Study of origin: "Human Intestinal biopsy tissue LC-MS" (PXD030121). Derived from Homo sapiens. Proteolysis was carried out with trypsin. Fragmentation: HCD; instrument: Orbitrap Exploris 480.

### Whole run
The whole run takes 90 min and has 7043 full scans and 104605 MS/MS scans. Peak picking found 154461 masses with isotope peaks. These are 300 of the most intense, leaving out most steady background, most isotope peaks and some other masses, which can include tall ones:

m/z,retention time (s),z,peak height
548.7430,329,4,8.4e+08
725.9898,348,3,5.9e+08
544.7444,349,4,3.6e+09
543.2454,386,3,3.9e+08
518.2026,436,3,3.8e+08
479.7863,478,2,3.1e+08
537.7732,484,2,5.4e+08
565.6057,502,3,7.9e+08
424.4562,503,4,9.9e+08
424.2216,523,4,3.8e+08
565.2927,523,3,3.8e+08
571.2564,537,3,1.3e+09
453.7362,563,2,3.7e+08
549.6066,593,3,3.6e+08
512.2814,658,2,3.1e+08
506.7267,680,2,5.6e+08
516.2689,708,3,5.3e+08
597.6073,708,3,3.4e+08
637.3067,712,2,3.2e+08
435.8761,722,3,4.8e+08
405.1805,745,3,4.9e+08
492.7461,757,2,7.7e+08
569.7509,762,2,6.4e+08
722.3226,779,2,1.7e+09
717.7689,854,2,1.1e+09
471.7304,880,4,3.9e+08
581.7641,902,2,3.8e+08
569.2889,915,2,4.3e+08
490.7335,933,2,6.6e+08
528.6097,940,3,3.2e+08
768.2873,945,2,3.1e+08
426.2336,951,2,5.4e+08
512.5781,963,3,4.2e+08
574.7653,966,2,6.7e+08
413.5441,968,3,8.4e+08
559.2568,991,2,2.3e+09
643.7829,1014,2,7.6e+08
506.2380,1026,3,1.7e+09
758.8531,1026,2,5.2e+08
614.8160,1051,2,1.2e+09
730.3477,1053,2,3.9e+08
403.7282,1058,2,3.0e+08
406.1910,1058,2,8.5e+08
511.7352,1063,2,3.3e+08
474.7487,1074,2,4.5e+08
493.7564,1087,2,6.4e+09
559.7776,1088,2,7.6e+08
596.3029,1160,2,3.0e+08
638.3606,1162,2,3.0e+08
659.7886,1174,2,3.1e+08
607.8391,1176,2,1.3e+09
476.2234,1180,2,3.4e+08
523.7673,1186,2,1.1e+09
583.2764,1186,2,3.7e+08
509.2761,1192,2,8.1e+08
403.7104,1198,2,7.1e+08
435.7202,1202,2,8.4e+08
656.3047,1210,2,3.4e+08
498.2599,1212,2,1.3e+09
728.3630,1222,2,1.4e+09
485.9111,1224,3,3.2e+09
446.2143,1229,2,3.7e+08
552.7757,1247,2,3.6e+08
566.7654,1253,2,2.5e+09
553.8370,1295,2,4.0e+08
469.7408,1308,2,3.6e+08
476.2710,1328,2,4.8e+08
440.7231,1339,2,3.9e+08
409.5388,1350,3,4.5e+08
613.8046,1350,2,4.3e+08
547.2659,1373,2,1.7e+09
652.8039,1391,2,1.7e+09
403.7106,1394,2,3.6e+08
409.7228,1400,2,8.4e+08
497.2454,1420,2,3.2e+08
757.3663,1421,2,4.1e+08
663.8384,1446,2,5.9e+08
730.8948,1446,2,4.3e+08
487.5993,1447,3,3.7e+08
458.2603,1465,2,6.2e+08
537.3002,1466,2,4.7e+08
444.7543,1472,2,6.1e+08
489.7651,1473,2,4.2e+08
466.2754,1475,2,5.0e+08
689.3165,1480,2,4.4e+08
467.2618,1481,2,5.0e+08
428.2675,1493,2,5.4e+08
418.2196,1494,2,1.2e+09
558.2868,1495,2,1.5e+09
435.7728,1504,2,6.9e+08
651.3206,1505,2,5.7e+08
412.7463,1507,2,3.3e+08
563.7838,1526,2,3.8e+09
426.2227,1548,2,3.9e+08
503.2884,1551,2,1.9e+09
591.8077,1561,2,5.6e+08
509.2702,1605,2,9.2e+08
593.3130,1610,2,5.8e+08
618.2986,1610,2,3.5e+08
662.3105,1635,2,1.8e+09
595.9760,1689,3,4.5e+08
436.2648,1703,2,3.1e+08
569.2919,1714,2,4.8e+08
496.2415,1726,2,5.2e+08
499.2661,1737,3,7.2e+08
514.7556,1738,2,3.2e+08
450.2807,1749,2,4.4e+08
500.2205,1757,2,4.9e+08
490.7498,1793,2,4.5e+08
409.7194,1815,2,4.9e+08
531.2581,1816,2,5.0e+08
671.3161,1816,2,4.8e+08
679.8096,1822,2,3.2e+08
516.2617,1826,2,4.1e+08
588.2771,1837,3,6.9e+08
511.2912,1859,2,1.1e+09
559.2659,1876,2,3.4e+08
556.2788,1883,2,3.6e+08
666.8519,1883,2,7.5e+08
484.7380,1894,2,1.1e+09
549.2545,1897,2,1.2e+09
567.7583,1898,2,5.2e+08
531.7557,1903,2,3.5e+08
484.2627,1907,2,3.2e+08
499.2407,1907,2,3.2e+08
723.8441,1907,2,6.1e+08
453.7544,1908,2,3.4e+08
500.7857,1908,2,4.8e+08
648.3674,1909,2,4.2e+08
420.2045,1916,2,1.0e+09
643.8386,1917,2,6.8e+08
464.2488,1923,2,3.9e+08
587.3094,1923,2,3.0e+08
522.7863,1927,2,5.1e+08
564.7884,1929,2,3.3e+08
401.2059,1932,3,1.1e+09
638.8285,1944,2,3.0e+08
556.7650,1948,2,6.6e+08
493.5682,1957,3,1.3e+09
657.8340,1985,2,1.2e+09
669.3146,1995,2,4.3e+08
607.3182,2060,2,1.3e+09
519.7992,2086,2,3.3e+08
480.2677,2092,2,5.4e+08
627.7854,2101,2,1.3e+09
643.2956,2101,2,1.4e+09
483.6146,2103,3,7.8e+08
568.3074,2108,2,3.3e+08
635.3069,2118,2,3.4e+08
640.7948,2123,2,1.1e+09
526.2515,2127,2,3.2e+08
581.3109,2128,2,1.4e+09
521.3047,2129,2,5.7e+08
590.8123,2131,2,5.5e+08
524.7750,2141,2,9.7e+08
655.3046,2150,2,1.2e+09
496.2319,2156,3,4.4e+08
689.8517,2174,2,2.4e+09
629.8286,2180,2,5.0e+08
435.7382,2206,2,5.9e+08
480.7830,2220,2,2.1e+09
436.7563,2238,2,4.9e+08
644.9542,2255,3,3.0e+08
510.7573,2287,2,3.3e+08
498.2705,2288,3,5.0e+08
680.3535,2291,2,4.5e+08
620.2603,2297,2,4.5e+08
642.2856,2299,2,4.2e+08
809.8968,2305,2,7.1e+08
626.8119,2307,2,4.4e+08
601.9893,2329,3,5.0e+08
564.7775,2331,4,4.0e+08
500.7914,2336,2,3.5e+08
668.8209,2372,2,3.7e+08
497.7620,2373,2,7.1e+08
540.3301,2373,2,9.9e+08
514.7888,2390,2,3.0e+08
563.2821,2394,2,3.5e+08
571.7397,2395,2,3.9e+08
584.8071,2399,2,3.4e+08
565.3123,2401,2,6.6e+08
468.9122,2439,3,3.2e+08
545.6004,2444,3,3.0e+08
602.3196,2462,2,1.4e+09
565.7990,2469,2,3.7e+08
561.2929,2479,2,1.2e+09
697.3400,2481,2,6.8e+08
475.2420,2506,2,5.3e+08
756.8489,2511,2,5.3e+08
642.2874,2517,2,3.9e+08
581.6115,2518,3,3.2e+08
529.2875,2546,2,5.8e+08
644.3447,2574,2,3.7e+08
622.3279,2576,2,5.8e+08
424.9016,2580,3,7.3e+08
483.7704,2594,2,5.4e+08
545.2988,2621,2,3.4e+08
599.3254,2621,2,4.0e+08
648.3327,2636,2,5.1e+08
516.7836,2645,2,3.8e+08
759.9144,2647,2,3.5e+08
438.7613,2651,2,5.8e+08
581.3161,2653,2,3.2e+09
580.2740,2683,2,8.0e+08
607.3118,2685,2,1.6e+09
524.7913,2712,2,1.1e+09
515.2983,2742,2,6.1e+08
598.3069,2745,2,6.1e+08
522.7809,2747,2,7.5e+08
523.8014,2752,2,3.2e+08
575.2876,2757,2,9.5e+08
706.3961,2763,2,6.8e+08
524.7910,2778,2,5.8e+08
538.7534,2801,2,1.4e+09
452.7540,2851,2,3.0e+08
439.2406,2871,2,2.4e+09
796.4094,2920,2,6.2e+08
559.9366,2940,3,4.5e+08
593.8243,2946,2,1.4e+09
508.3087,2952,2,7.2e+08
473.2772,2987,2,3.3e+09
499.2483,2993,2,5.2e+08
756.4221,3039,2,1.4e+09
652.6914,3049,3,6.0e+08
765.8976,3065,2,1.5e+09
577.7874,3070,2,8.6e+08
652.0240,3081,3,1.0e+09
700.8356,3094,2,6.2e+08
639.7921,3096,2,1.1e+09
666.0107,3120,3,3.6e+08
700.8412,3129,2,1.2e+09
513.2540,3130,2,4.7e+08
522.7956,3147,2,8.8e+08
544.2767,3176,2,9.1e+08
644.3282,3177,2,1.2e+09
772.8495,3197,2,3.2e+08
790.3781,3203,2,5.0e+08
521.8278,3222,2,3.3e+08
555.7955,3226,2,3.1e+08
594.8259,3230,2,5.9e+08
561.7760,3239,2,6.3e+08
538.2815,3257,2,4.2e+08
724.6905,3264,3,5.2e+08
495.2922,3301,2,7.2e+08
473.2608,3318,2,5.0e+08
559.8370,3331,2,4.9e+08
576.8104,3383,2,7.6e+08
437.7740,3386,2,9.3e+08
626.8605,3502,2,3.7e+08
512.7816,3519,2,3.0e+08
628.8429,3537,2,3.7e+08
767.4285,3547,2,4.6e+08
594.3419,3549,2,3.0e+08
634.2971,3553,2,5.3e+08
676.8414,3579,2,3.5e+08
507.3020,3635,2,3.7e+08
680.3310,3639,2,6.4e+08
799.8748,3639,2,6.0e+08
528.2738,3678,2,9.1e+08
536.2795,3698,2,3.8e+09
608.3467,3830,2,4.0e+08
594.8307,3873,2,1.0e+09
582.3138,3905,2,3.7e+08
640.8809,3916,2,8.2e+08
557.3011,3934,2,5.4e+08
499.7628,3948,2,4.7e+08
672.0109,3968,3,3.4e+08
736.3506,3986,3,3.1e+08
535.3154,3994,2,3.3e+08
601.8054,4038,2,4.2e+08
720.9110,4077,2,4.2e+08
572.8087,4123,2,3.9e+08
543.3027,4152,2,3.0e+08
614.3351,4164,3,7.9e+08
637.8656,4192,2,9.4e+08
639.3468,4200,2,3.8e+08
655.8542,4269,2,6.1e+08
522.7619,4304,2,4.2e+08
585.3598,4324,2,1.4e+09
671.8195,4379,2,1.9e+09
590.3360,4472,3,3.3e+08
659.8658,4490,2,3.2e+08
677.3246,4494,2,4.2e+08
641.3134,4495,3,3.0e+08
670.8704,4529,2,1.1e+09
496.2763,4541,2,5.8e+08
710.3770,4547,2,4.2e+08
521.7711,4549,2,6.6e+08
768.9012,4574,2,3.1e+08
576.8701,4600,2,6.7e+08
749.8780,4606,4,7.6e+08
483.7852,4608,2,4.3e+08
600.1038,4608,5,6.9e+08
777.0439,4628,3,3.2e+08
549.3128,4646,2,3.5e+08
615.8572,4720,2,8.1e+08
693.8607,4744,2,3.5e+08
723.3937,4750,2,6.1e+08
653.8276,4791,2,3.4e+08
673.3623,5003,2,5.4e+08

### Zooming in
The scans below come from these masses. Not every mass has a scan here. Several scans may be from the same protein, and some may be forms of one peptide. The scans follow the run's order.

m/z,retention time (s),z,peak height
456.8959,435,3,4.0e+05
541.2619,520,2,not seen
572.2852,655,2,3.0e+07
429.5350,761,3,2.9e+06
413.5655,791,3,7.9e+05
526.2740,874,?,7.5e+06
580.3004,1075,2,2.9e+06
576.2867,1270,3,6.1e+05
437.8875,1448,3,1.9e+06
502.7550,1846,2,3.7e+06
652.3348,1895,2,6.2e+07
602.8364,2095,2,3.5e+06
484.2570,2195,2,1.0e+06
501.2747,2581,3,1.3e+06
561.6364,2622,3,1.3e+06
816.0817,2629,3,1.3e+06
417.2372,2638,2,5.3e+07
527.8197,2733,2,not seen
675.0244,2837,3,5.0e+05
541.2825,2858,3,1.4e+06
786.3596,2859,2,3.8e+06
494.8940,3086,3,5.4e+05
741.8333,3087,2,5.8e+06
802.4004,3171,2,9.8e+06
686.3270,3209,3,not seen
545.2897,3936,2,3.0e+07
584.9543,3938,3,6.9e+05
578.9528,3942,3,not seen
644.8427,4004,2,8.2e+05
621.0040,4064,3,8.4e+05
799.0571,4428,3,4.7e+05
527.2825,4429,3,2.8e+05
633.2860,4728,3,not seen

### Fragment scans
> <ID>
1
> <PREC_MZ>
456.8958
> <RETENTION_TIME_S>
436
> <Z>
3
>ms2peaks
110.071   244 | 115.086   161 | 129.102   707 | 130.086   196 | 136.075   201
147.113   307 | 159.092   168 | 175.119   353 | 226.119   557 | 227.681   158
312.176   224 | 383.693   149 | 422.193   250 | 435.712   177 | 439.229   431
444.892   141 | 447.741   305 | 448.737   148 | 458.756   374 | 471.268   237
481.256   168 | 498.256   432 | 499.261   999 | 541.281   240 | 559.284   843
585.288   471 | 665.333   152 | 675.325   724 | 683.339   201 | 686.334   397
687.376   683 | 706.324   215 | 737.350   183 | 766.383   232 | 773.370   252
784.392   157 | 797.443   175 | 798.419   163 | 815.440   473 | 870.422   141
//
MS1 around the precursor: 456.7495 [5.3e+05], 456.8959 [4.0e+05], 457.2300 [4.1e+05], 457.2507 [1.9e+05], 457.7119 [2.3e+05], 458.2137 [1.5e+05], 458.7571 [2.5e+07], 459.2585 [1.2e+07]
First choice: ARPSSPSTSWHR (99%)
Source protein: MAP7 domain-containing protein 1 (MAP7D1, Q3KQU3)
Fragment assignments: 110.071 (imm(H)); 159.092 (imm(W)); 175.119 (y(1)); 312.176 (y(2)); 383.693 (b(8)-18^2); 435.712 (y(7)^2); 471.268 (a(5)); 481.256 (b(5)-18); 498.256 (y(3)); 499.261 (b(5)); 585.288 (y(4)); 665.333 (b(7)-18); 683.339 (b(7)); 686.334 (y(5)); 766.383 (b(8)-18); 773.370 (y(6)); 784.392 (b(8)); 870.422 (y(7))

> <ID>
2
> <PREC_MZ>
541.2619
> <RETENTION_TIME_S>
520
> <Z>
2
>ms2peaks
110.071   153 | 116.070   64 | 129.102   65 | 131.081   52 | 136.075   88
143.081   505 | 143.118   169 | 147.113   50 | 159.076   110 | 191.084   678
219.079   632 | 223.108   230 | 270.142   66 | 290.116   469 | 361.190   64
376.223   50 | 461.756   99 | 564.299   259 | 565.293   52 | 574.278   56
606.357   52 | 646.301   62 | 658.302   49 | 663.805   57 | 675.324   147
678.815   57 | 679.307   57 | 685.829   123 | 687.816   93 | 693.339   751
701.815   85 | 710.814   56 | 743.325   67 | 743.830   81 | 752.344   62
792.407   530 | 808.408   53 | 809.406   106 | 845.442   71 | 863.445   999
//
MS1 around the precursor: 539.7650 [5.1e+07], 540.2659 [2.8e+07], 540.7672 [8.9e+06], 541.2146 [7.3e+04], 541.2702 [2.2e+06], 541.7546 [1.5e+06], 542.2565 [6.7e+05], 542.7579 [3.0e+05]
First choice: SMAVESTGTAK (99%)
Source protein: Major vault protein (MVP, Q14764)
Fragment assignments: 129.102 (y(1)-18); 131.081 (int(TG-28)); 147.113 (y(1)); 159.076 (int(TG)); 191.084 (a(2)); 219.079 (b(2)); 290.116 (b(3)); 376.223 (y(4)); 564.299 (y(6)); 675.324 (y(7)-18); 693.339 (y(7)); 792.407 (y(8)); 845.442 (y(9)-18); 863.445 (y(9))

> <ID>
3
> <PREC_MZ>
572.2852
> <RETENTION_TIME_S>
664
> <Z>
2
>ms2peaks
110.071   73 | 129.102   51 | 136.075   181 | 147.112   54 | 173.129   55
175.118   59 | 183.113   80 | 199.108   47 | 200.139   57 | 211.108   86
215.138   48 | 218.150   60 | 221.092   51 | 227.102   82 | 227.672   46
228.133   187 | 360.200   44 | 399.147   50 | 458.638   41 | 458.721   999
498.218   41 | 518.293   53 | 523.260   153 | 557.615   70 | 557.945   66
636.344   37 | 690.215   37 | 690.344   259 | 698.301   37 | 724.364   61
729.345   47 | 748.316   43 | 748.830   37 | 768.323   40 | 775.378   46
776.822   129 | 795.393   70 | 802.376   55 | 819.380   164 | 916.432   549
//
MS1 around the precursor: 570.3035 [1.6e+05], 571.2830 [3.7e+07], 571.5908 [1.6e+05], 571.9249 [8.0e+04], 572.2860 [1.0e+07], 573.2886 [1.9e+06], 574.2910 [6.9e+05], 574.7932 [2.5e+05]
First choice: LNPEGDVNSAK (99%)
Source protein: RNA-binding protein 12 (RBM12, Q9NTZ6)
Fragment assignments: 129.102 (y(1)-18); 147.112 (y(1)); 199.108 (int(PE-28)); 200.139 (a(2)); 211.108 (b(2)-17); 218.150 (y(2)); 227.102 (int(PE)); 228.133 (b(2)); 399.147 (int(PEGD)); 458.721 (y(9)^2); 498.218 (int(PEGDV)); 518.293 (y(5)); 690.344 (y(7)); 819.380 (y(8)); 916.432 (y(9))

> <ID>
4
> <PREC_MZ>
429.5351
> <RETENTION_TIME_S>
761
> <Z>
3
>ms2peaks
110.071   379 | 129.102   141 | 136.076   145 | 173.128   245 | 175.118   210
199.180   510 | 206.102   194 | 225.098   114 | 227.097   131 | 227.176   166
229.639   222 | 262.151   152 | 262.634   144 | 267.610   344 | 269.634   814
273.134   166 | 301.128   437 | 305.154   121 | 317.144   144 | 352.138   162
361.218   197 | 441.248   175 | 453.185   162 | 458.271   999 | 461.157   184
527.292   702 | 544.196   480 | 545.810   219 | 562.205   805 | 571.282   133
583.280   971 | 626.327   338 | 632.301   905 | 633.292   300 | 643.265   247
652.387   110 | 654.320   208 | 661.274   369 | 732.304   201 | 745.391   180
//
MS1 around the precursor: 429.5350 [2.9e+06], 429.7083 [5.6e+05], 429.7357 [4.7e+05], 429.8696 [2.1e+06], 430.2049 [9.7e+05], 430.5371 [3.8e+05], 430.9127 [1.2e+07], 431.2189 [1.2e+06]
First choice: HYC(+57.02)TVAN(-17.03)PVSR (90%)
Source protein: Major vault protein (MVP, Q14764)
Fragment assignments: 110.071 (imm(H)); 136.076 (imm(Y)); 175.118 (y(1)); 229.639 (y(4)^2); 262.151 (y(2)); 269.634 (y(5)-17^2); 273.134 (a(2)); 301.128 (b(2)); 305.154 (y(6)-17^2); 361.218 (y(3)); 441.248 (y(4)-17); 458.271 (y(4)); 461.157 (b(3)); 544.196 (b(4)-18); 562.205 (b(4)); 626.327 (y(6)); 643.265 (b(5)-18); 661.274 (b(5)); 732.304 (b(6))

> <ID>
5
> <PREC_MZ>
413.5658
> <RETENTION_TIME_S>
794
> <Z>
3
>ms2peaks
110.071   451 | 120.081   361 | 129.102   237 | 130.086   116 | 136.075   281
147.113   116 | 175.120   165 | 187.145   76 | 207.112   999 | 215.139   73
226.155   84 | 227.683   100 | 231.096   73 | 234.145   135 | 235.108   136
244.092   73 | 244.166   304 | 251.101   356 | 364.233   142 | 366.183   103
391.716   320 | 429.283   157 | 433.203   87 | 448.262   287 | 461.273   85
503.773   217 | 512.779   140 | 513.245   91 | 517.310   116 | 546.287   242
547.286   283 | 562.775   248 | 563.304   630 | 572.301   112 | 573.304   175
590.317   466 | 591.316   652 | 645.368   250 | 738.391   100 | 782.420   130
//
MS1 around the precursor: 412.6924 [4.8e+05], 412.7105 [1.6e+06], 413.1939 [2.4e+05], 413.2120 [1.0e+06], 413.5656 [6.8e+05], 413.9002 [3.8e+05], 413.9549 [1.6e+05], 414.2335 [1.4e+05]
First choice: LTELHQQTIR (99%)
Source protein: Nesprin-1 (SYNE1, Q8NF91)
Fragment assignments: 110.071 (imm(H)); 175.120 (y(1)); 187.145 (a(2)); 215.139 (b(2)); 391.716 (y(6)^2); 448.262 (y(7)^2); 503.773 (y(8)-18^2); 512.779 (y(8)^2); 517.310 (y(4)); 563.304 (y(9)^2); 645.368 (y(5)); 782.420 (y(6))

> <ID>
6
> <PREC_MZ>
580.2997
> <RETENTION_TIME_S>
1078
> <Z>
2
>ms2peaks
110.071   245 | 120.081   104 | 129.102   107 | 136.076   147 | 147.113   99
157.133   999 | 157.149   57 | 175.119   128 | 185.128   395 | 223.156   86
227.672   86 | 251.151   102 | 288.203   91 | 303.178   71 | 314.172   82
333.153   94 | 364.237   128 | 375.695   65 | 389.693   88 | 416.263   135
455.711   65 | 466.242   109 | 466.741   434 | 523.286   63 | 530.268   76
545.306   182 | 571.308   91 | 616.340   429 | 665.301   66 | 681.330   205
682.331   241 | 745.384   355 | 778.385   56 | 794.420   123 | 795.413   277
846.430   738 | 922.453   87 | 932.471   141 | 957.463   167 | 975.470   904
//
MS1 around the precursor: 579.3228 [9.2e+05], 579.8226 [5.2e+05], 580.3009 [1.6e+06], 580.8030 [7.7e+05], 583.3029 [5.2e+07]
First choice: AIETEAELQR (99%)
Source protein: Major vault protein (MVP, Q14764)
Fragment assignments: 157.133 (a(2)); 175.119 (y(1)); 185.128 (b(2)); 303.178 (y(2)); 314.172 (b(3)); 416.263 (y(3)); 545.306 (y(4)); 616.340 (y(5)); 745.384 (y(6)); 846.430 (y(7)); 957.463 (y(8)-18); 975.470 (y(8))

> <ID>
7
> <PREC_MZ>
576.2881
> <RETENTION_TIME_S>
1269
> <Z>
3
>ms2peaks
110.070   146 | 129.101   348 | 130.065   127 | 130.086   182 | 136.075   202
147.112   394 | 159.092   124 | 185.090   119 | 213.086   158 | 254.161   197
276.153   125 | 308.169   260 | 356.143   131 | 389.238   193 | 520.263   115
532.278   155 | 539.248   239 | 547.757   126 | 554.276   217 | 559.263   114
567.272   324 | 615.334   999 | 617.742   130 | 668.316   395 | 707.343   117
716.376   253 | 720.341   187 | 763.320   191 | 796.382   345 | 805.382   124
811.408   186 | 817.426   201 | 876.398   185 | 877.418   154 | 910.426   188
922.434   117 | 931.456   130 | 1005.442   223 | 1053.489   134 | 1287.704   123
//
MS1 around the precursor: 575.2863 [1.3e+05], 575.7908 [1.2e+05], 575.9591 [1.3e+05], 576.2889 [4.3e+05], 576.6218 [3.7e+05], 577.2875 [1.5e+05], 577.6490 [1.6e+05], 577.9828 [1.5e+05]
First choice: RPNWNQNTTPEELK (99%)
Source protein: Large subunit GTPase 1 homolog (LSG1, Q9H089)
Fragment assignments: 129.101 (y(1)-18); 130.086 (y(1)-17); 147.112 (y(1)); 159.092 (imm(W)); 254.161 (b(2)); 308.169 (y(5)^2); 356.143 (int(PEE)); 389.238 (y(3)); 547.757 (b(9)-18^2); 554.276 (b(4)); 615.334 (y(5)); 668.316 (b(5)); 716.376 (y(6)); 796.382 (b(6)); 817.426 (y(7)); 910.426 (b(7)); 931.456 (y(8))

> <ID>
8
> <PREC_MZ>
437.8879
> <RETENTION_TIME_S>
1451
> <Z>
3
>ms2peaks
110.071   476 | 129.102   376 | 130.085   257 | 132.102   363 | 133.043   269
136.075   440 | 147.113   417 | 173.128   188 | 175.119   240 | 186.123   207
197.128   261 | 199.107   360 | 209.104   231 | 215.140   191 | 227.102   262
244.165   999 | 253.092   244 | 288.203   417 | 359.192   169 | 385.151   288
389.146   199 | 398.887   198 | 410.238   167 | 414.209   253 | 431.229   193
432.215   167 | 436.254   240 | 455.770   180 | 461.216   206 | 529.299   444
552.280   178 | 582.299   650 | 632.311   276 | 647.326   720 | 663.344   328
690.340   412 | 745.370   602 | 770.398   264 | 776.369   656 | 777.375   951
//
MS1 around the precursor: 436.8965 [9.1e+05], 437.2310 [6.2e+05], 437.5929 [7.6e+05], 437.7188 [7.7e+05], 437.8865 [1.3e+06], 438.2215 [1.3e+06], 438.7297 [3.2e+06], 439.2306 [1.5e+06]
First choice: AHFGIHEEMLK (65%)
Source protein: Protein arginine N-methyltransferase 1 (PRMT1, Q99873) (or a close relative), if the peptide is right
Fragment assignments: 110.071 (imm(H)); 129.102 (y(1)-18); 130.085 (y(1)-17); 147.113 (y(1)); 209.104 (b(2)); 414.209 (y(10)^3); 432.215 (precursor-17^3); 461.216 (b(8)^2); 552.280 (y(9)^2); 663.344 (b(6))

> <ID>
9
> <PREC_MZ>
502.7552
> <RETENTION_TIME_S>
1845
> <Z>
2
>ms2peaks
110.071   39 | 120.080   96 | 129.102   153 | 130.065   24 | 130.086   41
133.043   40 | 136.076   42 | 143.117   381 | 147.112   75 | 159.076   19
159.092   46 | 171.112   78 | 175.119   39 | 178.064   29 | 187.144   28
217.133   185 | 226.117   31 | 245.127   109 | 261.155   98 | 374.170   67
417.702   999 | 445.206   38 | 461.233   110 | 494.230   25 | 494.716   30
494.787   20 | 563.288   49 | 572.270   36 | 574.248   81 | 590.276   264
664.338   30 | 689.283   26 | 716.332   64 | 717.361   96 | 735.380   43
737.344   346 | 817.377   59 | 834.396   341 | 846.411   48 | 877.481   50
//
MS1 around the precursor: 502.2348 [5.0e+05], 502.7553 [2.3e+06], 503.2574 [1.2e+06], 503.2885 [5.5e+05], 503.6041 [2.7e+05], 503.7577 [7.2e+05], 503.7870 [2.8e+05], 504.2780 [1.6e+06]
First choice: GLPFEAENK (99%)
Source protein: RNA-binding protein 12 (RBM12, Q9NTZ6)
Fragment assignments: 120.080 (imm(F)); 129.102 (y(1)-18); 130.086 (y(1)-17); 143.117 (a(2)); 147.112 (y(1)); 171.112 (b(2)); 217.133 (int(PF-28)); 245.127 (int(PF)); 261.155 (y(2)); 374.170 (int(PFE)); 417.702 (y(7)^2); 445.206 (int(PFEA)); 461.233 (y(4)); 572.270 (y(5)-18); 574.248 (int(PFEAE)); 590.276 (y(5)); 737.344 (y(6)); 817.377 (y(7)-17); 834.396 (y(7))

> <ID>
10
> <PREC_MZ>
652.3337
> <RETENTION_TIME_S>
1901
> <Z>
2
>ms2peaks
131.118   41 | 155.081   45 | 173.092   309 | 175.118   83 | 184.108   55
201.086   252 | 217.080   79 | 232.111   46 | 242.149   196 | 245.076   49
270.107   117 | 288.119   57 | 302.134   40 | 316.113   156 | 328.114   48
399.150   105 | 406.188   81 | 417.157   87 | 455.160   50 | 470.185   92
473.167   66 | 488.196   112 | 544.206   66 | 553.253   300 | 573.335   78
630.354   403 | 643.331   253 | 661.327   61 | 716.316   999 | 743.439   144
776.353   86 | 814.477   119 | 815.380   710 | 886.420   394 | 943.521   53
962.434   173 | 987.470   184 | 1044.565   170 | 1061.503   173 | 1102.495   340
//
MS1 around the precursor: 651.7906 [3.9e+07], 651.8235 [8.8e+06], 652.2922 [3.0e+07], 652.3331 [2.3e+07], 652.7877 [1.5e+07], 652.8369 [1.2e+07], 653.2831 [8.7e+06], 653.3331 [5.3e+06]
First choice: QMTEAIGPSTIR (99%)
Source protein: Major vault protein (MVP, Q14764)
Fragment assignments: 175.118 (y(1)); 232.111 (a(2)); 242.149 (int(AIG)); 302.134 (int(TEA)); 473.167 (b(4)-17); 544.206 (b(5)-17); 573.335 (y(5)); 630.354 (y(6)); 643.331 (precursor-18^2); 743.439 (y(7)); 814.477 (y(8)); 943.521 (y(9)); 1044.565 (y(10))

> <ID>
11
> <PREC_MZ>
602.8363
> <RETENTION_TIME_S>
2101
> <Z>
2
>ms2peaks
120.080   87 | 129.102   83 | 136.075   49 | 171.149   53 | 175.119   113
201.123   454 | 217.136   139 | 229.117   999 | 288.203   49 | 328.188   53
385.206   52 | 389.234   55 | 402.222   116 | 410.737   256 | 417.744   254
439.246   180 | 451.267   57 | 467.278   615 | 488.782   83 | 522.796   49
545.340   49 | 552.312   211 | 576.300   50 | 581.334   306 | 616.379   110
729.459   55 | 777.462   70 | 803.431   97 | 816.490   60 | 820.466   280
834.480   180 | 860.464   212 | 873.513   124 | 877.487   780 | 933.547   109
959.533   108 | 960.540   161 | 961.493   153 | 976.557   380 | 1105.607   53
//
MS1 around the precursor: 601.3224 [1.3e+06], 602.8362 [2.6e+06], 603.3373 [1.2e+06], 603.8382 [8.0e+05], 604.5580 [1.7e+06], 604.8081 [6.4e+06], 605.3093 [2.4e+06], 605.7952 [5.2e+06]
First choice: VEVGPK(+43.01)TYIR (85%)
Source protein: Major vault protein (MVP, Q14764)
Fragment assignments: 136.075 (imm(Y)); 175.119 (y(1)); 201.123 (a(2)); 229.117 (b(2)); 288.203 (y(2)); 328.188 (b(3)); 385.206 (b(4)); 402.222 (y(6)-17^2); 410.737 (y(6)^2); 439.246 (y(7)^2); 451.267 (y(3)); 488.782 (y(8)^2); 552.312 (y(4)); 803.431 (y(6)-17); 820.466 (y(6)); 860.464 (y(7)-17); 877.487 (y(7)); 959.533 (y(8)-17); 976.557 (y(8)); 1105.607 (y(9))

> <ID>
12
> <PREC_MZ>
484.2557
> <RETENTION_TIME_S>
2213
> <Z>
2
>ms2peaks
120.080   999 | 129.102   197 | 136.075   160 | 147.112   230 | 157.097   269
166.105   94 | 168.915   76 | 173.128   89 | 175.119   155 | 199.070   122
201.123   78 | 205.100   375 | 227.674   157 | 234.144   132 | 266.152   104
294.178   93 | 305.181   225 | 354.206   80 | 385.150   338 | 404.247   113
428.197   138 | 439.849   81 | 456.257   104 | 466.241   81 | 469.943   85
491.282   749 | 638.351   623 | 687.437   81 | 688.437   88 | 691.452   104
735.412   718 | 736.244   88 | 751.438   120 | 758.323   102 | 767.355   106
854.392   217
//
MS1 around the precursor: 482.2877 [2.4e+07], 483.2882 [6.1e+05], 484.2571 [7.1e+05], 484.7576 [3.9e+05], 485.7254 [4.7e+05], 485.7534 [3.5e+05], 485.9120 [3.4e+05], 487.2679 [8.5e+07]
First choice: ESLFSVASK (99%)
Source protein: Nesprin-1 (SYNE1, Q8NF91)
Fragment assignments: 120.080 (imm(F)); 129.102 (y(1)-18); 147.112 (y(1)); 173.128 (int(SL-28)); 199.070 (b(2)-18); 201.123 (int(SL)); 234.144 (y(2)); 305.181 (y(3)); 404.247 (y(4)); 491.282 (y(5)); 638.351 (y(6)); 751.438 (y(7))

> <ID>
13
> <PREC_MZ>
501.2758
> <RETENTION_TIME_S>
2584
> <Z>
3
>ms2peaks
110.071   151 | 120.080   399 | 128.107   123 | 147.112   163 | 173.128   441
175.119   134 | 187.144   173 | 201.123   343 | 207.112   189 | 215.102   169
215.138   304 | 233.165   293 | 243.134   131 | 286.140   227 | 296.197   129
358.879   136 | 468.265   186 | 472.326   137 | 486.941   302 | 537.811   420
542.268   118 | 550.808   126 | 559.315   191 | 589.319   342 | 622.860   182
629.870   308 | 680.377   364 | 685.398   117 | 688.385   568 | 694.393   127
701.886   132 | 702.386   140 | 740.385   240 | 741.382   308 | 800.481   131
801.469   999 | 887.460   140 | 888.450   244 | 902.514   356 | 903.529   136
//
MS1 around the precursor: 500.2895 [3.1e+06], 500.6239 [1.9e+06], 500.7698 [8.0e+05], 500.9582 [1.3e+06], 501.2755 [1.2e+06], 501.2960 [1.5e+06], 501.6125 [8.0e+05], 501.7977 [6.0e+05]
First choice: VDAVHLLK(+43.01)DHVGR (50%); (+43.01)-VDAVHLLKDHVGR (15%)
These differ only in where the modification sits.
Source protein: RNA-binding protein 12 (RBM12, Q9NTZ6), if the peptide is right
Fragment assignments (first sequence): 110.071 (imm(H)); 175.119 (y(1)); 215.102 (b(2)); 286.140 (b(3)); 468.265 (y(4)); 550.808 (y(9)-17^2); 559.315 (y(9)^2); 701.886 (y(12)^2); 702.386 (y(12)^2+i); 902.514 (b(8)-17)

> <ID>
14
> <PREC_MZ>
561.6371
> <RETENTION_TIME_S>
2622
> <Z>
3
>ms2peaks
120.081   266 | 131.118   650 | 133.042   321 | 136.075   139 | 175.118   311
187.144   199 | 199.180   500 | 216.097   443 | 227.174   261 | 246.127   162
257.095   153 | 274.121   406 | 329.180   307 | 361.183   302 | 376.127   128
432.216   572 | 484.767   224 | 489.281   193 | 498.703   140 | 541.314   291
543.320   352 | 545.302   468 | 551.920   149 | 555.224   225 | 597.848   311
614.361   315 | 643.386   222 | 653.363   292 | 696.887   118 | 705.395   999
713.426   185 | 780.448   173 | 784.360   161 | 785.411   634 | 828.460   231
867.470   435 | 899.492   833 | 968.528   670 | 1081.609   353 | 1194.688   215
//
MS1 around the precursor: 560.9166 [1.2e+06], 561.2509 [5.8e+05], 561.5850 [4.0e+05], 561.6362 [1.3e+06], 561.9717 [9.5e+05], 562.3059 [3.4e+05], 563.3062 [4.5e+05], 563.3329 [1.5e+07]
First choice: LC(+57.02)SQLLTSHQNLLR (99%)
Source protein: Nesprin-1 (SYNE1, Q8NF91)
Fragment assignments: 133.042 (imm(C(cam))); 175.118 (y(1)); 199.180 (int(LL-28)); 216.097 (int(SQ)); 227.174 (int(LL)); 246.127 (a(2)); 274.121 (b(2)); 329.180 (int(SQL)); 376.127 (int(C(+57.02)SQ)); 484.767 (y(8)^2); 541.314 (y(9)^2); 597.848 (y(10)^2); 643.386 (y(5)); 653.363 (y(11)-17^2); 696.887 (y(12)-17^2); 705.395 (y(12)^2); 780.448 (y(6)); 785.411 (y(13)^2); 867.470 (y(7)); 968.528 (y(8)); 1081.609 (y(9)); 1194.688 (y(10))

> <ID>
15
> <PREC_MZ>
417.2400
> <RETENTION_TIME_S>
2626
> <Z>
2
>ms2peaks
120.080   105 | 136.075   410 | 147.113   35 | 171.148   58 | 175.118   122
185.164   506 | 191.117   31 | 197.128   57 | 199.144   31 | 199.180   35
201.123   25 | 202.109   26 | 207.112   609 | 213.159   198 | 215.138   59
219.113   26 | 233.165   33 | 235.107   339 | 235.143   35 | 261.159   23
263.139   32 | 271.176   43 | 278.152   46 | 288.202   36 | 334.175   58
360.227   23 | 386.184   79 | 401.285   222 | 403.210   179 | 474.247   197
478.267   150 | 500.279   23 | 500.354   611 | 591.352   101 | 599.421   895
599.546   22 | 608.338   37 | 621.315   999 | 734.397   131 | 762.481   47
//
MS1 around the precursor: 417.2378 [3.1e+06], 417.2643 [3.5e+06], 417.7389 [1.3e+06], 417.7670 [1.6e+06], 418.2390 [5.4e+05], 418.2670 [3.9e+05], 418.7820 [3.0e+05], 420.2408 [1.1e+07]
First choice: VLFAPMR (99%)
Source protein: Major vault protein (MVP, Q14764)
Fragment assignments: 120.080 (imm(F)); 175.118 (y(1)); 185.164 (a(2)); 213.159 (b(2)); 360.227 (b(3)); 386.184 (y(3)-17); 403.210 (y(3)); 474.247 (y(4)); 621.315 (y(5)); 734.397 (y(6))

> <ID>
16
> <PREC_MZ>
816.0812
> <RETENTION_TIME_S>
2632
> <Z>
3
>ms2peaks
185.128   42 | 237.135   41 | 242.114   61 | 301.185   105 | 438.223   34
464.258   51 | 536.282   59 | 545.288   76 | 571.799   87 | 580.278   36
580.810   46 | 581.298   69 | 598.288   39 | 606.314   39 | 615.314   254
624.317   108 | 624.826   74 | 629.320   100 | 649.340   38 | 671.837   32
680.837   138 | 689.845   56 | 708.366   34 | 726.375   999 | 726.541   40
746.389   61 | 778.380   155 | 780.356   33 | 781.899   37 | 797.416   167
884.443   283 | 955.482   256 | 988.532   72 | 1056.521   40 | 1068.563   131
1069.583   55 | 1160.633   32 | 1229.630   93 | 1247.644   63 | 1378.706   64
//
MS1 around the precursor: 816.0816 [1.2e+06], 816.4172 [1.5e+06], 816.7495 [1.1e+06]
First choice: VHVQGQEPLTASMLAAAP(+15.99)PQEQK (90%); VHVQGQEPLTASMLAAAPP(+15.99)QEQK (5%)
These differ only in where the modification sits.
Source protein: Polyadenylate-binding protein 4 (PABPC4, Q13310)
Fragment assignments (first sequence): 185.128 (int(LA)); 237.135 (b(2)); 438.223 (b(8)^2); 464.258 (b(4)); 536.282 (b(10)-18^2); 545.288 (b(10)^2); 571.799 (b(11)-18^2); 580.810 (b(11)^2); 615.314 (b(12)-18^2); 624.317 (b(12)^2); 629.320 (y(5)); 649.340 (b(6)); 680.837 (b(13)-18^2); 689.845 (b(13)^2); 746.389 (b(14)^2); 778.380 (b(7)); 781.899 (b(15)^2); 884.443 (y(8)); 955.482 (y(9)); 988.532 (b(9)); 1068.563 (y(10)); 1229.630 (b(12)-18); 1247.644 (b(12))

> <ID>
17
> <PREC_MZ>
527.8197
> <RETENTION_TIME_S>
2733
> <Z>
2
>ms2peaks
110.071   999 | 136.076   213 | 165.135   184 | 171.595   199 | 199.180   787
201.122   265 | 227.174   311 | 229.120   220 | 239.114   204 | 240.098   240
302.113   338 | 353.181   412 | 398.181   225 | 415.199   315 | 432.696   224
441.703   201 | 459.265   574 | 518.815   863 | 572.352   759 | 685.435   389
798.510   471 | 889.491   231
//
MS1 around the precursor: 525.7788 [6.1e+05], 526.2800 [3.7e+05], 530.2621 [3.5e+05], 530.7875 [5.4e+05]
First choice: QQLLLLNGR (99%)
Source protein: Nesprin-1 (SYNE1, Q8NF91)
Fragment assignments: 199.180 (int(LL-28)); 227.174 (int(LL)); 239.114 (b(2)-18); 240.098 (b(2)-17); 353.181 (b(3)-17); 459.265 (y(4)); 518.815 (precursor-18^2); 572.352 (y(5)); 685.435 (y(6)); 798.510 (y(7))

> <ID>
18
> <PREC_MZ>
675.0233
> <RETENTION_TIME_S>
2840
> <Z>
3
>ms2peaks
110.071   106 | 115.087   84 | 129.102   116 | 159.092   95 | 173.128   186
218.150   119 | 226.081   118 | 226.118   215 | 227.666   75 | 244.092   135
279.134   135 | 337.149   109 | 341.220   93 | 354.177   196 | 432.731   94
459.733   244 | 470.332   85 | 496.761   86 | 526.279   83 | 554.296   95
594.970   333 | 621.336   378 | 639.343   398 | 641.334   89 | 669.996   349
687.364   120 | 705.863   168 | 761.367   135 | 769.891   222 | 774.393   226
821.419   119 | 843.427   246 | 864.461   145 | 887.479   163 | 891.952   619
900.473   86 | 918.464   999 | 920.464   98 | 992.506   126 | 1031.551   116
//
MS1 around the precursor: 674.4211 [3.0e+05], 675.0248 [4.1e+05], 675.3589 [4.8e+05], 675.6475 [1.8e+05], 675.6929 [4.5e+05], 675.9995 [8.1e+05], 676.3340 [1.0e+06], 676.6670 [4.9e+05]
First choice: SHLTSLPQQLPSQQLMSK (90%)
Source protein: La-related protein 1 (LARP1, Q6PKG0)
Fragment assignments: 110.071 (imm(H)); 129.102 (y(1)-18); 354.177 (int(PQQ)); 432.731 (b(8)^2); 459.733 (y(8)^2); 496.761 (b(9)^2); 621.336 (b(6)-18); 639.343 (b(6)); 821.419 (y(7)); 864.461 (b(8)); 900.473 (y(8)-18); 918.464 (y(8)); 992.506 (b(9)); 1031.551 (y(9))

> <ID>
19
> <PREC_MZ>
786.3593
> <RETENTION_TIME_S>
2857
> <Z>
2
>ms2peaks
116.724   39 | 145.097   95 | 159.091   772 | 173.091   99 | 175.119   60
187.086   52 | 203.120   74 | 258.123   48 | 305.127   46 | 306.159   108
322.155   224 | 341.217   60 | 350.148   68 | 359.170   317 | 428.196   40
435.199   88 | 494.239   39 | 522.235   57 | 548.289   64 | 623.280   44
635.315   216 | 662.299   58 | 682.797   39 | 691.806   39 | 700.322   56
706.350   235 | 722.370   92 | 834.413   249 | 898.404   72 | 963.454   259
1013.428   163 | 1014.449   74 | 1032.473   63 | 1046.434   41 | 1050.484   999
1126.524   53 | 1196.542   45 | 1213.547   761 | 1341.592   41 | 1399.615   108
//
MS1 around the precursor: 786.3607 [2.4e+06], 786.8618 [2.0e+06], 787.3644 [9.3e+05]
First choice: MVQSIDFQTEMSR (99%)
Source protein: Nesprin-1 (SYNE1, Q8NF91)
Fragment assignments: 175.119 (y(1)); 203.120 (a(2)); 359.170 (b(3)); 428.196 (b(4)-18); 522.235 (y(4)); 623.280 (y(5)); 662.299 (y(11)-18^2); 898.404 (y(7)); 1013.428 (y(8)); 1032.473 (b(9)-18); 1050.484 (b(9)); 1126.524 (y(9)); 1196.542 (y(10)-17); 1213.547 (y(10)); 1341.592 (y(11))

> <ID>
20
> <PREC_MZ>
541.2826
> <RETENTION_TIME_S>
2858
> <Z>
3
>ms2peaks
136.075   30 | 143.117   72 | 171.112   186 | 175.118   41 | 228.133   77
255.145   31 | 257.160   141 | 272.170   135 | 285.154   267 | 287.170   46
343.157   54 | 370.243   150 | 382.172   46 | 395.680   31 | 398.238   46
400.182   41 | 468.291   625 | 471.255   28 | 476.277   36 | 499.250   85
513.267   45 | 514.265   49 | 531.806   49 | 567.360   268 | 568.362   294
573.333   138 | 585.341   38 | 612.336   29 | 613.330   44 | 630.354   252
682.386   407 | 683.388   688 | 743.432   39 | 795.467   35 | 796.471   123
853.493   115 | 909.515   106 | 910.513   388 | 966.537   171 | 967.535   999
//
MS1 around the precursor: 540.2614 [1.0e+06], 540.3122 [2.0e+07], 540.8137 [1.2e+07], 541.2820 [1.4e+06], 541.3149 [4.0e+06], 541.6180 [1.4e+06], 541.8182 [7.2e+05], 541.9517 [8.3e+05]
First choice: FK(+43.01)QMTEAIGPSTIR (35%); (+43.01)-FKQMTEAIGPSTIR (5%)
These differ only in where the modification sits.
Source protein: Major vault protein (MVP, Q14764), if the peptide is right
Fragment assignments (first sequence): 175.118 (y(1)); 287.170 (y(5)^2); 395.680 (b(6)-18^2); 476.277 (y(4)); 573.333 (y(5)); 613.330 (y(6)-17); 630.354 (y(6)); 743.432 (y(7)); 796.471 (y(8)-18)

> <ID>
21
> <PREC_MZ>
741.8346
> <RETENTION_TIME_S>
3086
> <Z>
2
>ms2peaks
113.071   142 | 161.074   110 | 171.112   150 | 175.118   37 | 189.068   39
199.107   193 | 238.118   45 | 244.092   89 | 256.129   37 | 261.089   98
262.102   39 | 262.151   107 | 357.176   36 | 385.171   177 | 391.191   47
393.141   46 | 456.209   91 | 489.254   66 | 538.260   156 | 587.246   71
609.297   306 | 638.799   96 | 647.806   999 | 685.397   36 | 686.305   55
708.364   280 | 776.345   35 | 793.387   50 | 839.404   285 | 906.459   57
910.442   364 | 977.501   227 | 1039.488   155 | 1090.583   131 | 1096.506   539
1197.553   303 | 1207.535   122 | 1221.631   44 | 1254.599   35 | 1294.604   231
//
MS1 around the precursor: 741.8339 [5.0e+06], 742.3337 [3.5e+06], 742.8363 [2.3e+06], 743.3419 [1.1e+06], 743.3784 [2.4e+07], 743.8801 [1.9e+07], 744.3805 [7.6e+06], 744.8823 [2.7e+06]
First choice: GMPTGEAMVAFESR (99%)
Source protein: RNA-binding protein 12 (RBM12, Q9NTZ6)
Fragment assignments: 161.074 (a(2)); 171.112 (int(VA)); 175.118 (y(1)); 189.068 (b(2)); 199.107 (int(PT)); 238.118 (int(PTG-18)); 256.129 (int(PTG)); 262.151 (y(2)); 385.171 (int(PTGE)); 391.191 (y(3)); 456.209 (int(PTGEA)); 538.260 (y(4)); 587.246 (int(PTGEAM)); 609.297 (y(5)); 638.799 (y(12)-18^2); 647.806 (y(12)^2); 708.364 (y(6)); 839.404 (y(7)); 910.442 (y(8)); 1039.488 (y(9)); 1096.506 (y(10)); 1197.553 (y(11)); 1294.604 (y(12))

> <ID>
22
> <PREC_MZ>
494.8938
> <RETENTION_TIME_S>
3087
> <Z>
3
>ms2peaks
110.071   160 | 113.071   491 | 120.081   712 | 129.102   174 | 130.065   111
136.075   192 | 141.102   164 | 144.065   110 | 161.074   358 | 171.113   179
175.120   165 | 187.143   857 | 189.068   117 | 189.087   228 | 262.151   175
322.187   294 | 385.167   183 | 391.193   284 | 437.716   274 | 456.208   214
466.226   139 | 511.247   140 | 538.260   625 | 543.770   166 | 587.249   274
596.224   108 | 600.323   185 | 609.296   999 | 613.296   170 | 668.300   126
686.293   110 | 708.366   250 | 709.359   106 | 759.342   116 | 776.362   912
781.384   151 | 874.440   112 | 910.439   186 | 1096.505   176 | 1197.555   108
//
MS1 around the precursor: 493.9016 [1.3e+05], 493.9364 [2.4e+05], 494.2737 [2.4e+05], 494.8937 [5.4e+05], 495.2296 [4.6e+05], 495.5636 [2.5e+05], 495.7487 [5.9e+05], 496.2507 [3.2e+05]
The same neutral mass as scan 21, at another charge and at about the same time. Shared peaks include scan 21's y(2), y(3), y(4), y(5), y(6), y(8), y(10) and y(11).
First choice: GMPTGEAMVAFESR (99%)
Source protein: RNA-binding protein 12 (RBM12, Q9NTZ6)
Fragment assignments: 120.081 (imm(F)); 161.074 (a(2)); 171.113 (int(VA)); 175.120 (y(1)); 189.068 (b(2)); 262.151 (y(2)); 385.167 (int(PTGE)); 391.193 (y(3)); 456.208 (int(PTGEA)); 538.260 (y(4)); 587.249 (int(PTGEAM)); 609.296 (y(5)); 708.366 (y(6)); 910.439 (y(8)); 1096.505 (y(10)); 1197.555 (y(11))

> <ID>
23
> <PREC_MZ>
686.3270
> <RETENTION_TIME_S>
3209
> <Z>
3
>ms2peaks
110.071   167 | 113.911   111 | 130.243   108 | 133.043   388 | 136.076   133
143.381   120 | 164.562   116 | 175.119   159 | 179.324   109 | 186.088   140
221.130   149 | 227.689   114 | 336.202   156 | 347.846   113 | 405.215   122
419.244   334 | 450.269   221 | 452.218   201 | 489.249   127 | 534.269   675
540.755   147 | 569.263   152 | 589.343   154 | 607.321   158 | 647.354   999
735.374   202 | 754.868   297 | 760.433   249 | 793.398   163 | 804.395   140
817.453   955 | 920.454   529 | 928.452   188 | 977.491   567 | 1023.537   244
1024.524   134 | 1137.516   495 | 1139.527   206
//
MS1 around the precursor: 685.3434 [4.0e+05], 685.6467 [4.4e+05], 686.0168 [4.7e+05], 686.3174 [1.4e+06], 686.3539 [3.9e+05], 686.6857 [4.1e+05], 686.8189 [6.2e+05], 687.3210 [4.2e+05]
First choice: LIHENQGQC(+57.02)C(+57.02)GLIDLMR (99%)
Source protein: Nesprin-1 (SYNE1, Q8NF91)
Fragment assignments: 110.071 (imm(H)); 133.043 (imm(C(cam))); 175.119 (y(1)); 186.088 (int(QG)); 419.244 (y(3)); 452.218 (b(8)-17^2); 489.249 (y(8)^2); 534.269 (y(4)); 540.755 (b(9)^2); 569.263 (y(9)^2); 607.321 (b(5)); 647.354 (y(5)); 735.374 (b(6)); 760.433 (y(6)); 817.453 (y(7)); 920.454 (b(8)); 977.491 (y(8)); 1137.516 (y(9))

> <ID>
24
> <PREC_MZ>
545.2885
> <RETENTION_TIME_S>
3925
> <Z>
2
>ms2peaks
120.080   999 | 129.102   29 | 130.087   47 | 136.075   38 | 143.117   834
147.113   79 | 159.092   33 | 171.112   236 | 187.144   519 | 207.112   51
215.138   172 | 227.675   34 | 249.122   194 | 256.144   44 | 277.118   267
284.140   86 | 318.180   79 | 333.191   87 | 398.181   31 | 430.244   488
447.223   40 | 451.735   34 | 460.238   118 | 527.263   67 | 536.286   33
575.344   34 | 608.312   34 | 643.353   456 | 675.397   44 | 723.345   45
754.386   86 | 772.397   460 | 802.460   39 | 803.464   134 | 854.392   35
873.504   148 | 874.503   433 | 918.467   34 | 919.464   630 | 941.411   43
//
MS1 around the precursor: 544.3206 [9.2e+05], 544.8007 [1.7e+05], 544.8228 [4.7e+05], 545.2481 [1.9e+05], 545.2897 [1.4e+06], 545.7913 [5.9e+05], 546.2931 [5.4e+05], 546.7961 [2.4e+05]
First choice: GLFEVNPWK (99%)
Source protein: Adipocyte plasma membrane-associated protein (APMAP, Q9HDC9)
Fragment assignments: 120.080 (imm(F)); 129.102 (y(1)-18); 130.087 (y(1)-17); 143.117 (a(2)); 147.113 (y(1)); 159.092 (imm(W)); 171.112 (b(2)); 249.122 (int(FE-28)); 256.144 (int(PW-28)); 277.118 (int(FE)); 284.140 (int(PW)); 318.180 (b(3)); 333.191 (y(2)); 398.181 (int(NPW)); 430.244 (y(3)); 447.223 (b(4)); 460.238 (y(7)^2); 527.263 (y(4)-17); 536.286 (precursor-18^2); 643.353 (y(5)); 754.386 (y(6)-18); 772.397 (y(6)); 919.464 (y(7))

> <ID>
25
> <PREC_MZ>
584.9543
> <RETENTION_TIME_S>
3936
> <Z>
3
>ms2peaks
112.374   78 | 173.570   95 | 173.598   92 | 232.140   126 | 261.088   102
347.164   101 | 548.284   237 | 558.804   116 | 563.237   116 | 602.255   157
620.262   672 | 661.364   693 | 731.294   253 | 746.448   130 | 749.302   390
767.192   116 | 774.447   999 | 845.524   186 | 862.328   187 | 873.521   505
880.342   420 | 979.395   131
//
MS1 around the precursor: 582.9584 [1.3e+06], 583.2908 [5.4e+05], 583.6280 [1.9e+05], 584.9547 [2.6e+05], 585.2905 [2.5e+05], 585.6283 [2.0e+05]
First choice: RDYLLLVMEGTDDGR (99%)
Source protein: Adipocyte plasma membrane-associated protein (APMAP, Q9HDC9)
Fragment assignments: 232.140 (y(2)); 261.088 (int(ME)); 347.164 (y(3)); 548.284 (b(4)); 563.237 (y(5)); 602.255 (y(6)-18); 620.262 (y(6)); 661.364 (b(5)); 731.294 (y(7)-18); 746.448 (a(6)); 749.302 (y(7)); 774.447 (b(6)); 845.524 (a(7)); 862.328 (y(8)-18); 873.521 (b(7)); 880.342 (y(8))

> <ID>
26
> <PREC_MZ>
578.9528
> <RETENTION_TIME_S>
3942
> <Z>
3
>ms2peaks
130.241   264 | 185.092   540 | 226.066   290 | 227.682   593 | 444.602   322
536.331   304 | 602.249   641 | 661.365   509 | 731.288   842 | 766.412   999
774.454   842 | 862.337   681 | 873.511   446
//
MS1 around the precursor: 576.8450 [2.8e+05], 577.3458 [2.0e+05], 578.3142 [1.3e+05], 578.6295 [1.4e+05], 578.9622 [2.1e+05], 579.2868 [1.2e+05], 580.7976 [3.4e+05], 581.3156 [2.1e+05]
First choice: RDYLLLVMEGT(-18.01)DDGR (15%); RDYLLLVMEGTD(-18.01)DGR (10%); RDYLLLVMEGTDD(-18.01)GR (10%)
These differ only in where the modification sits.
Source protein: Adipocyte plasma membrane-associated protein (APMAP, Q9HDC9), if the peptide is right
Fragment assignments (first sequence): 602.249 (y(6)); 661.365 (b(5)); 731.288 (y(7)); 774.454 (b(6)); 862.337 (y(8)); 873.511 (b(7))

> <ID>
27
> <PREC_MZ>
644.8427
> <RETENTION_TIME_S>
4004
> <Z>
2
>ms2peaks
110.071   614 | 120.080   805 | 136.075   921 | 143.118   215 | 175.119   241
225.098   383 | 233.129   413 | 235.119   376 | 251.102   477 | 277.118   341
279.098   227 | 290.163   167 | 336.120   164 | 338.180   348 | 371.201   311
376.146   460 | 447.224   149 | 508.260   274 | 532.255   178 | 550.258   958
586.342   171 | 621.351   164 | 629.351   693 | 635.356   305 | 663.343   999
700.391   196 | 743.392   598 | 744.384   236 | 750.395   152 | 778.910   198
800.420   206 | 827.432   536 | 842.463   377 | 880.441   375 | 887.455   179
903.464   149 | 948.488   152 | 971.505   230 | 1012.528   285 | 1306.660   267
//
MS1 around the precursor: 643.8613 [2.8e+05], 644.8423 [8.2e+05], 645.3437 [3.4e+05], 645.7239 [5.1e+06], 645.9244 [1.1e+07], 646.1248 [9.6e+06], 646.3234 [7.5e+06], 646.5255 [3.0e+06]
Against scan 24, this peptide measures about 199.11 Da heavier. Recurring here: that scan's b(4). Shifted by that mass: scan 24's y(3) to 629.351 (y(4) here), y(5) to 842.463 (y(6) here), y(6) to 971.505 (y(7) here).
First choice: GLFEVNPWK(+43.01)R (90%)
Source protein: Adipocyte plasma membrane-associated protein (APMAP, Q9HDC9)
Fragment assignments: 120.080 (imm(F)); 143.118 (a(2)); 175.119 (y(1)); 447.224 (b(4)); 629.351 (y(4)); 743.392 (y(5)); 842.463 (y(6)); 971.505 (y(7))

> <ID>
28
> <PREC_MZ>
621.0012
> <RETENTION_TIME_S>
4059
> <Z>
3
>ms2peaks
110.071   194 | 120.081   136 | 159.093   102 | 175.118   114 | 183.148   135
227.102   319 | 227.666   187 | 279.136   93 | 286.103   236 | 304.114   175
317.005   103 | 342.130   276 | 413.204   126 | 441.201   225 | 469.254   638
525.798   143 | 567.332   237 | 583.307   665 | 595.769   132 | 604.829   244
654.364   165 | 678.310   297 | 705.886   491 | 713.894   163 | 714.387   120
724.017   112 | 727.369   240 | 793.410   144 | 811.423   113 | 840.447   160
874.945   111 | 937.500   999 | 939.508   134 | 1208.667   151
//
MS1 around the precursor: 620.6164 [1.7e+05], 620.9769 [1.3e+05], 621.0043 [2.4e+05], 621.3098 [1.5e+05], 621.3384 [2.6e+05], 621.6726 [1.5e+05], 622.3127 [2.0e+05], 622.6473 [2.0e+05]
First choice: IPEDVVASLPLC(+57.02)HAALR (99%)
Source protein: Nesprin-1 (SYNE1, Q8NF91)
Fragment assignments: 110.071 (imm(H)); 175.118 (y(1)); 183.148 (a(2)); 227.102 (int(PE)); 342.130 (int(PED)); 469.254 (y(8)^2); 525.798 (y(9)^2); 567.332 (y(5)); 583.307 (y(16)^3); 604.829 (y(11)^2); 654.364 (y(12)^2); 727.369 (y(6)); 793.410 (b(8)-18); 811.423 (b(8)); 840.447 (y(7)); 937.500 (y(8)); 1208.667 (y(11))

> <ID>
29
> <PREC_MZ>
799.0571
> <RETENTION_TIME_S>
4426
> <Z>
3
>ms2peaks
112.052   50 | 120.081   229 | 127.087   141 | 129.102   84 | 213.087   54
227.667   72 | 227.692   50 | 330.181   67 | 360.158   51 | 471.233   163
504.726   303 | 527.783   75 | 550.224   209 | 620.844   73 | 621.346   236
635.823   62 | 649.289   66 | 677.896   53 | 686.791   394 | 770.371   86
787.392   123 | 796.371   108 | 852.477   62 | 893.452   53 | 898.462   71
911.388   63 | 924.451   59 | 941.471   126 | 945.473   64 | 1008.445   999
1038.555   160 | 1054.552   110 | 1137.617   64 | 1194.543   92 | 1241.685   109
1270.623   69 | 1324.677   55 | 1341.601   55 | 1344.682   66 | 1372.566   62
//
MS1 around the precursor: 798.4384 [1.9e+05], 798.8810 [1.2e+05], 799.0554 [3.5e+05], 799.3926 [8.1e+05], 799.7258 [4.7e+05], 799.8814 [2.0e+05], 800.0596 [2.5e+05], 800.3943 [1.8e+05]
First choice: KDPQETAK(+43.01)LFSVPDFVGDAC(+57.02)K (40%)
Source protein: Major vault protein (MVP, Q14764), if the peptide is right
Fragment assignments: 120.081 (imm(F)); 129.102 (y(1)-18); 213.087 (int(DP)); 471.233 (b(8)^2); 504.726 (y(9)^2); 527.783 (b(9)^2); 550.224 (y(5)); 635.823 (b(11)-18^2); 649.289 (y(6)); 770.371 (b(7)); 796.371 (y(7)); 911.388 (y(8)); 924.451 (b(8)-17); 941.471 (b(8)); 1008.445 (y(9)); 1054.552 (b(9)); 1194.543 (y(11)); 1270.623 (b(11)-18); 1341.601 (y(12))

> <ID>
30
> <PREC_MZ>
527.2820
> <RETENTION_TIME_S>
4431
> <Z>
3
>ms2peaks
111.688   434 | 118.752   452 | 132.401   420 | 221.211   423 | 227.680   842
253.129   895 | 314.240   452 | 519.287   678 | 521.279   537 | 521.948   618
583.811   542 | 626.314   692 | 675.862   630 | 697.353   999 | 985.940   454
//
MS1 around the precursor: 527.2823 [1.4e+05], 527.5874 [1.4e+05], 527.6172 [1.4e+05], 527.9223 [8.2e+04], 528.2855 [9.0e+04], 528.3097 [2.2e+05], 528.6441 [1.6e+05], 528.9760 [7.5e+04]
First choice: QTALENLLAHWQR (90%)
Source protein: Nesprin-1 (SYNE1, Q8NF91)
Fragment assignments: 519.287 (y(8)^2); 521.279 (precursor-18^3); 583.811 (y(9)^2); 626.314 (y(4)); 675.862 (y(11)^2); 697.353 (y(5))

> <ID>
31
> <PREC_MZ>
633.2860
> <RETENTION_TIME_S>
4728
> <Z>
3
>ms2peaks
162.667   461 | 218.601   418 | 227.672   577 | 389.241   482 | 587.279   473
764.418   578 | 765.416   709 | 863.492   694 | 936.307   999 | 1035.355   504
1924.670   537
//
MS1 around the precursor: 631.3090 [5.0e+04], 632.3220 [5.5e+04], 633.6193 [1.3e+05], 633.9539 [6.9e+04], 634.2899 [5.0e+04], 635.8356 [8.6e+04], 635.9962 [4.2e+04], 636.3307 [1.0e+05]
First choice: DYHDC(+57.02)MNVVEVFLEK (90%)
Source protein: Nesprin-1 (SYNE1, Q8NF91)
Fragment assignments: 389.241 (y(3)); 764.418 (y(6)); 863.492 (y(7)); 936.307 (b(7)); 1035.355 (b(8))

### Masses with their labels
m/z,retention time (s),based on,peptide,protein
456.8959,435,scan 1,ARPSSPSTSWHR,MAP7D1
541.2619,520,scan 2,SMAVESTGTAK,MVP
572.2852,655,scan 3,LNPEGDVNSAK,RBM12
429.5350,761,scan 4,HYC(+57.02)TVAN(-17.03)PVSR,MVP
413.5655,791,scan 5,LTELHQQTIR,SYNE1
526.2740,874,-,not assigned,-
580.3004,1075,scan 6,AIETEAELQR,MVP
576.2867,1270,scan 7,RPNWNQNTTPEELK,LSG1
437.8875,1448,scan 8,AHFGIHEEMLK (uncertain),"PRMT1 (or a close relative), if the peptide is right"
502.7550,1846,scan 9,GLPFEAENK,RBM12
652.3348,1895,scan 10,QMTEAIGPSTIR,MVP
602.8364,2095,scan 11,VEVGPK(+43.01)TYIR,MVP
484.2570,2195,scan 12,ESLFSVASK,SYNE1
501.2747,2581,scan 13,VDAVHLLK(+43.01)DHVGR (uncertain),"RBM12, if the peptide is right"
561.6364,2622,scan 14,LC(+57.02)SQLLTSHQNLLR,SYNE1
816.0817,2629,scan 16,VHVQGQEPLTASMLAAAP(+15.99)PQEQK (site uncertain),PABPC4
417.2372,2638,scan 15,VLFAPMR,MVP
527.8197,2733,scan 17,QQLLLLNGR,SYNE1
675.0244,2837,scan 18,SHLTSLPQQLPSQQLMSK,LARP1
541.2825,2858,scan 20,FK(+43.01)QMTEAIGPSTIR (only a guess),"MVP, if the peptide is right"
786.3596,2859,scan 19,MVQSIDFQTEMSR,SYNE1
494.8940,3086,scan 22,GMPTGEAMVAFESR,RBM12
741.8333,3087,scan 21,GMPTGEAMVAFESR,RBM12
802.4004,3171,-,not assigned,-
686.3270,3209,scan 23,LIHENQGQC(+57.02)C(+57.02)GLIDLMR,SYNE1
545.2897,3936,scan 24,GLFEVNPWK,APMAP
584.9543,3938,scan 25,RDYLLLVMEGTDDGR,APMAP
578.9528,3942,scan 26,RDYLLLVMEGT(-18.01)DDGR (only a guess),"APMAP, if the peptide is right"
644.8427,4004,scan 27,GLFEVNPWK(+43.01)R,APMAP
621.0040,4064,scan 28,IPEDVVASLPLC(+57.02)HAALR,SYNE1
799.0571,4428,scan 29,KDPQETAK(+43.01)LFSVPDFVGDAC(+57.02)K (only a guess),"MVP, if the peptide is right"
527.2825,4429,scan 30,QTALENLLAHWQR,SYNE1
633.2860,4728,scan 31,DYHDC(+57.02)MNVVEVFLEK,SYNE1

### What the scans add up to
- Scans 2, 4, 6, 10, 11 and 15: 6 peptides of Major vault protein (MVP, Q14764). These scans cover residues 28-37, 43-49, 57-67, 713-723, 752-761 and 797-808 of its 893 residues. Scans 20 and 29 may belong here too.
- Scans 3, 9, 21 and 22: 3 peptides of RNA-binding protein 12 (RBM12, Q9NTZ6). These scans cover residues 436-444, 533-543 and 894-907 of its 932 residues. Scan 13 may belong here too.
- Scans 5, 12, 14, 17, 19, 23, 28, 30 and 31: 9 peptides of Nesprin-1 (SYNE1, Q8NF91). These scans cover residues 681-689, 1647-1659, 1721-1729, 2073-2089, 2597-2610, 4241-4255, 4883-4895, 5504-5513 and 5698-5714 of its 8797 residues.
- Scans 24, 25 and 27: 3 peptides of Adipocyte plasma membrane-associated protein (APMAP, Q9HDC9). These scans cover residues 171-180 and 224-238 of its 416 residues. Scan 26 may belong here too.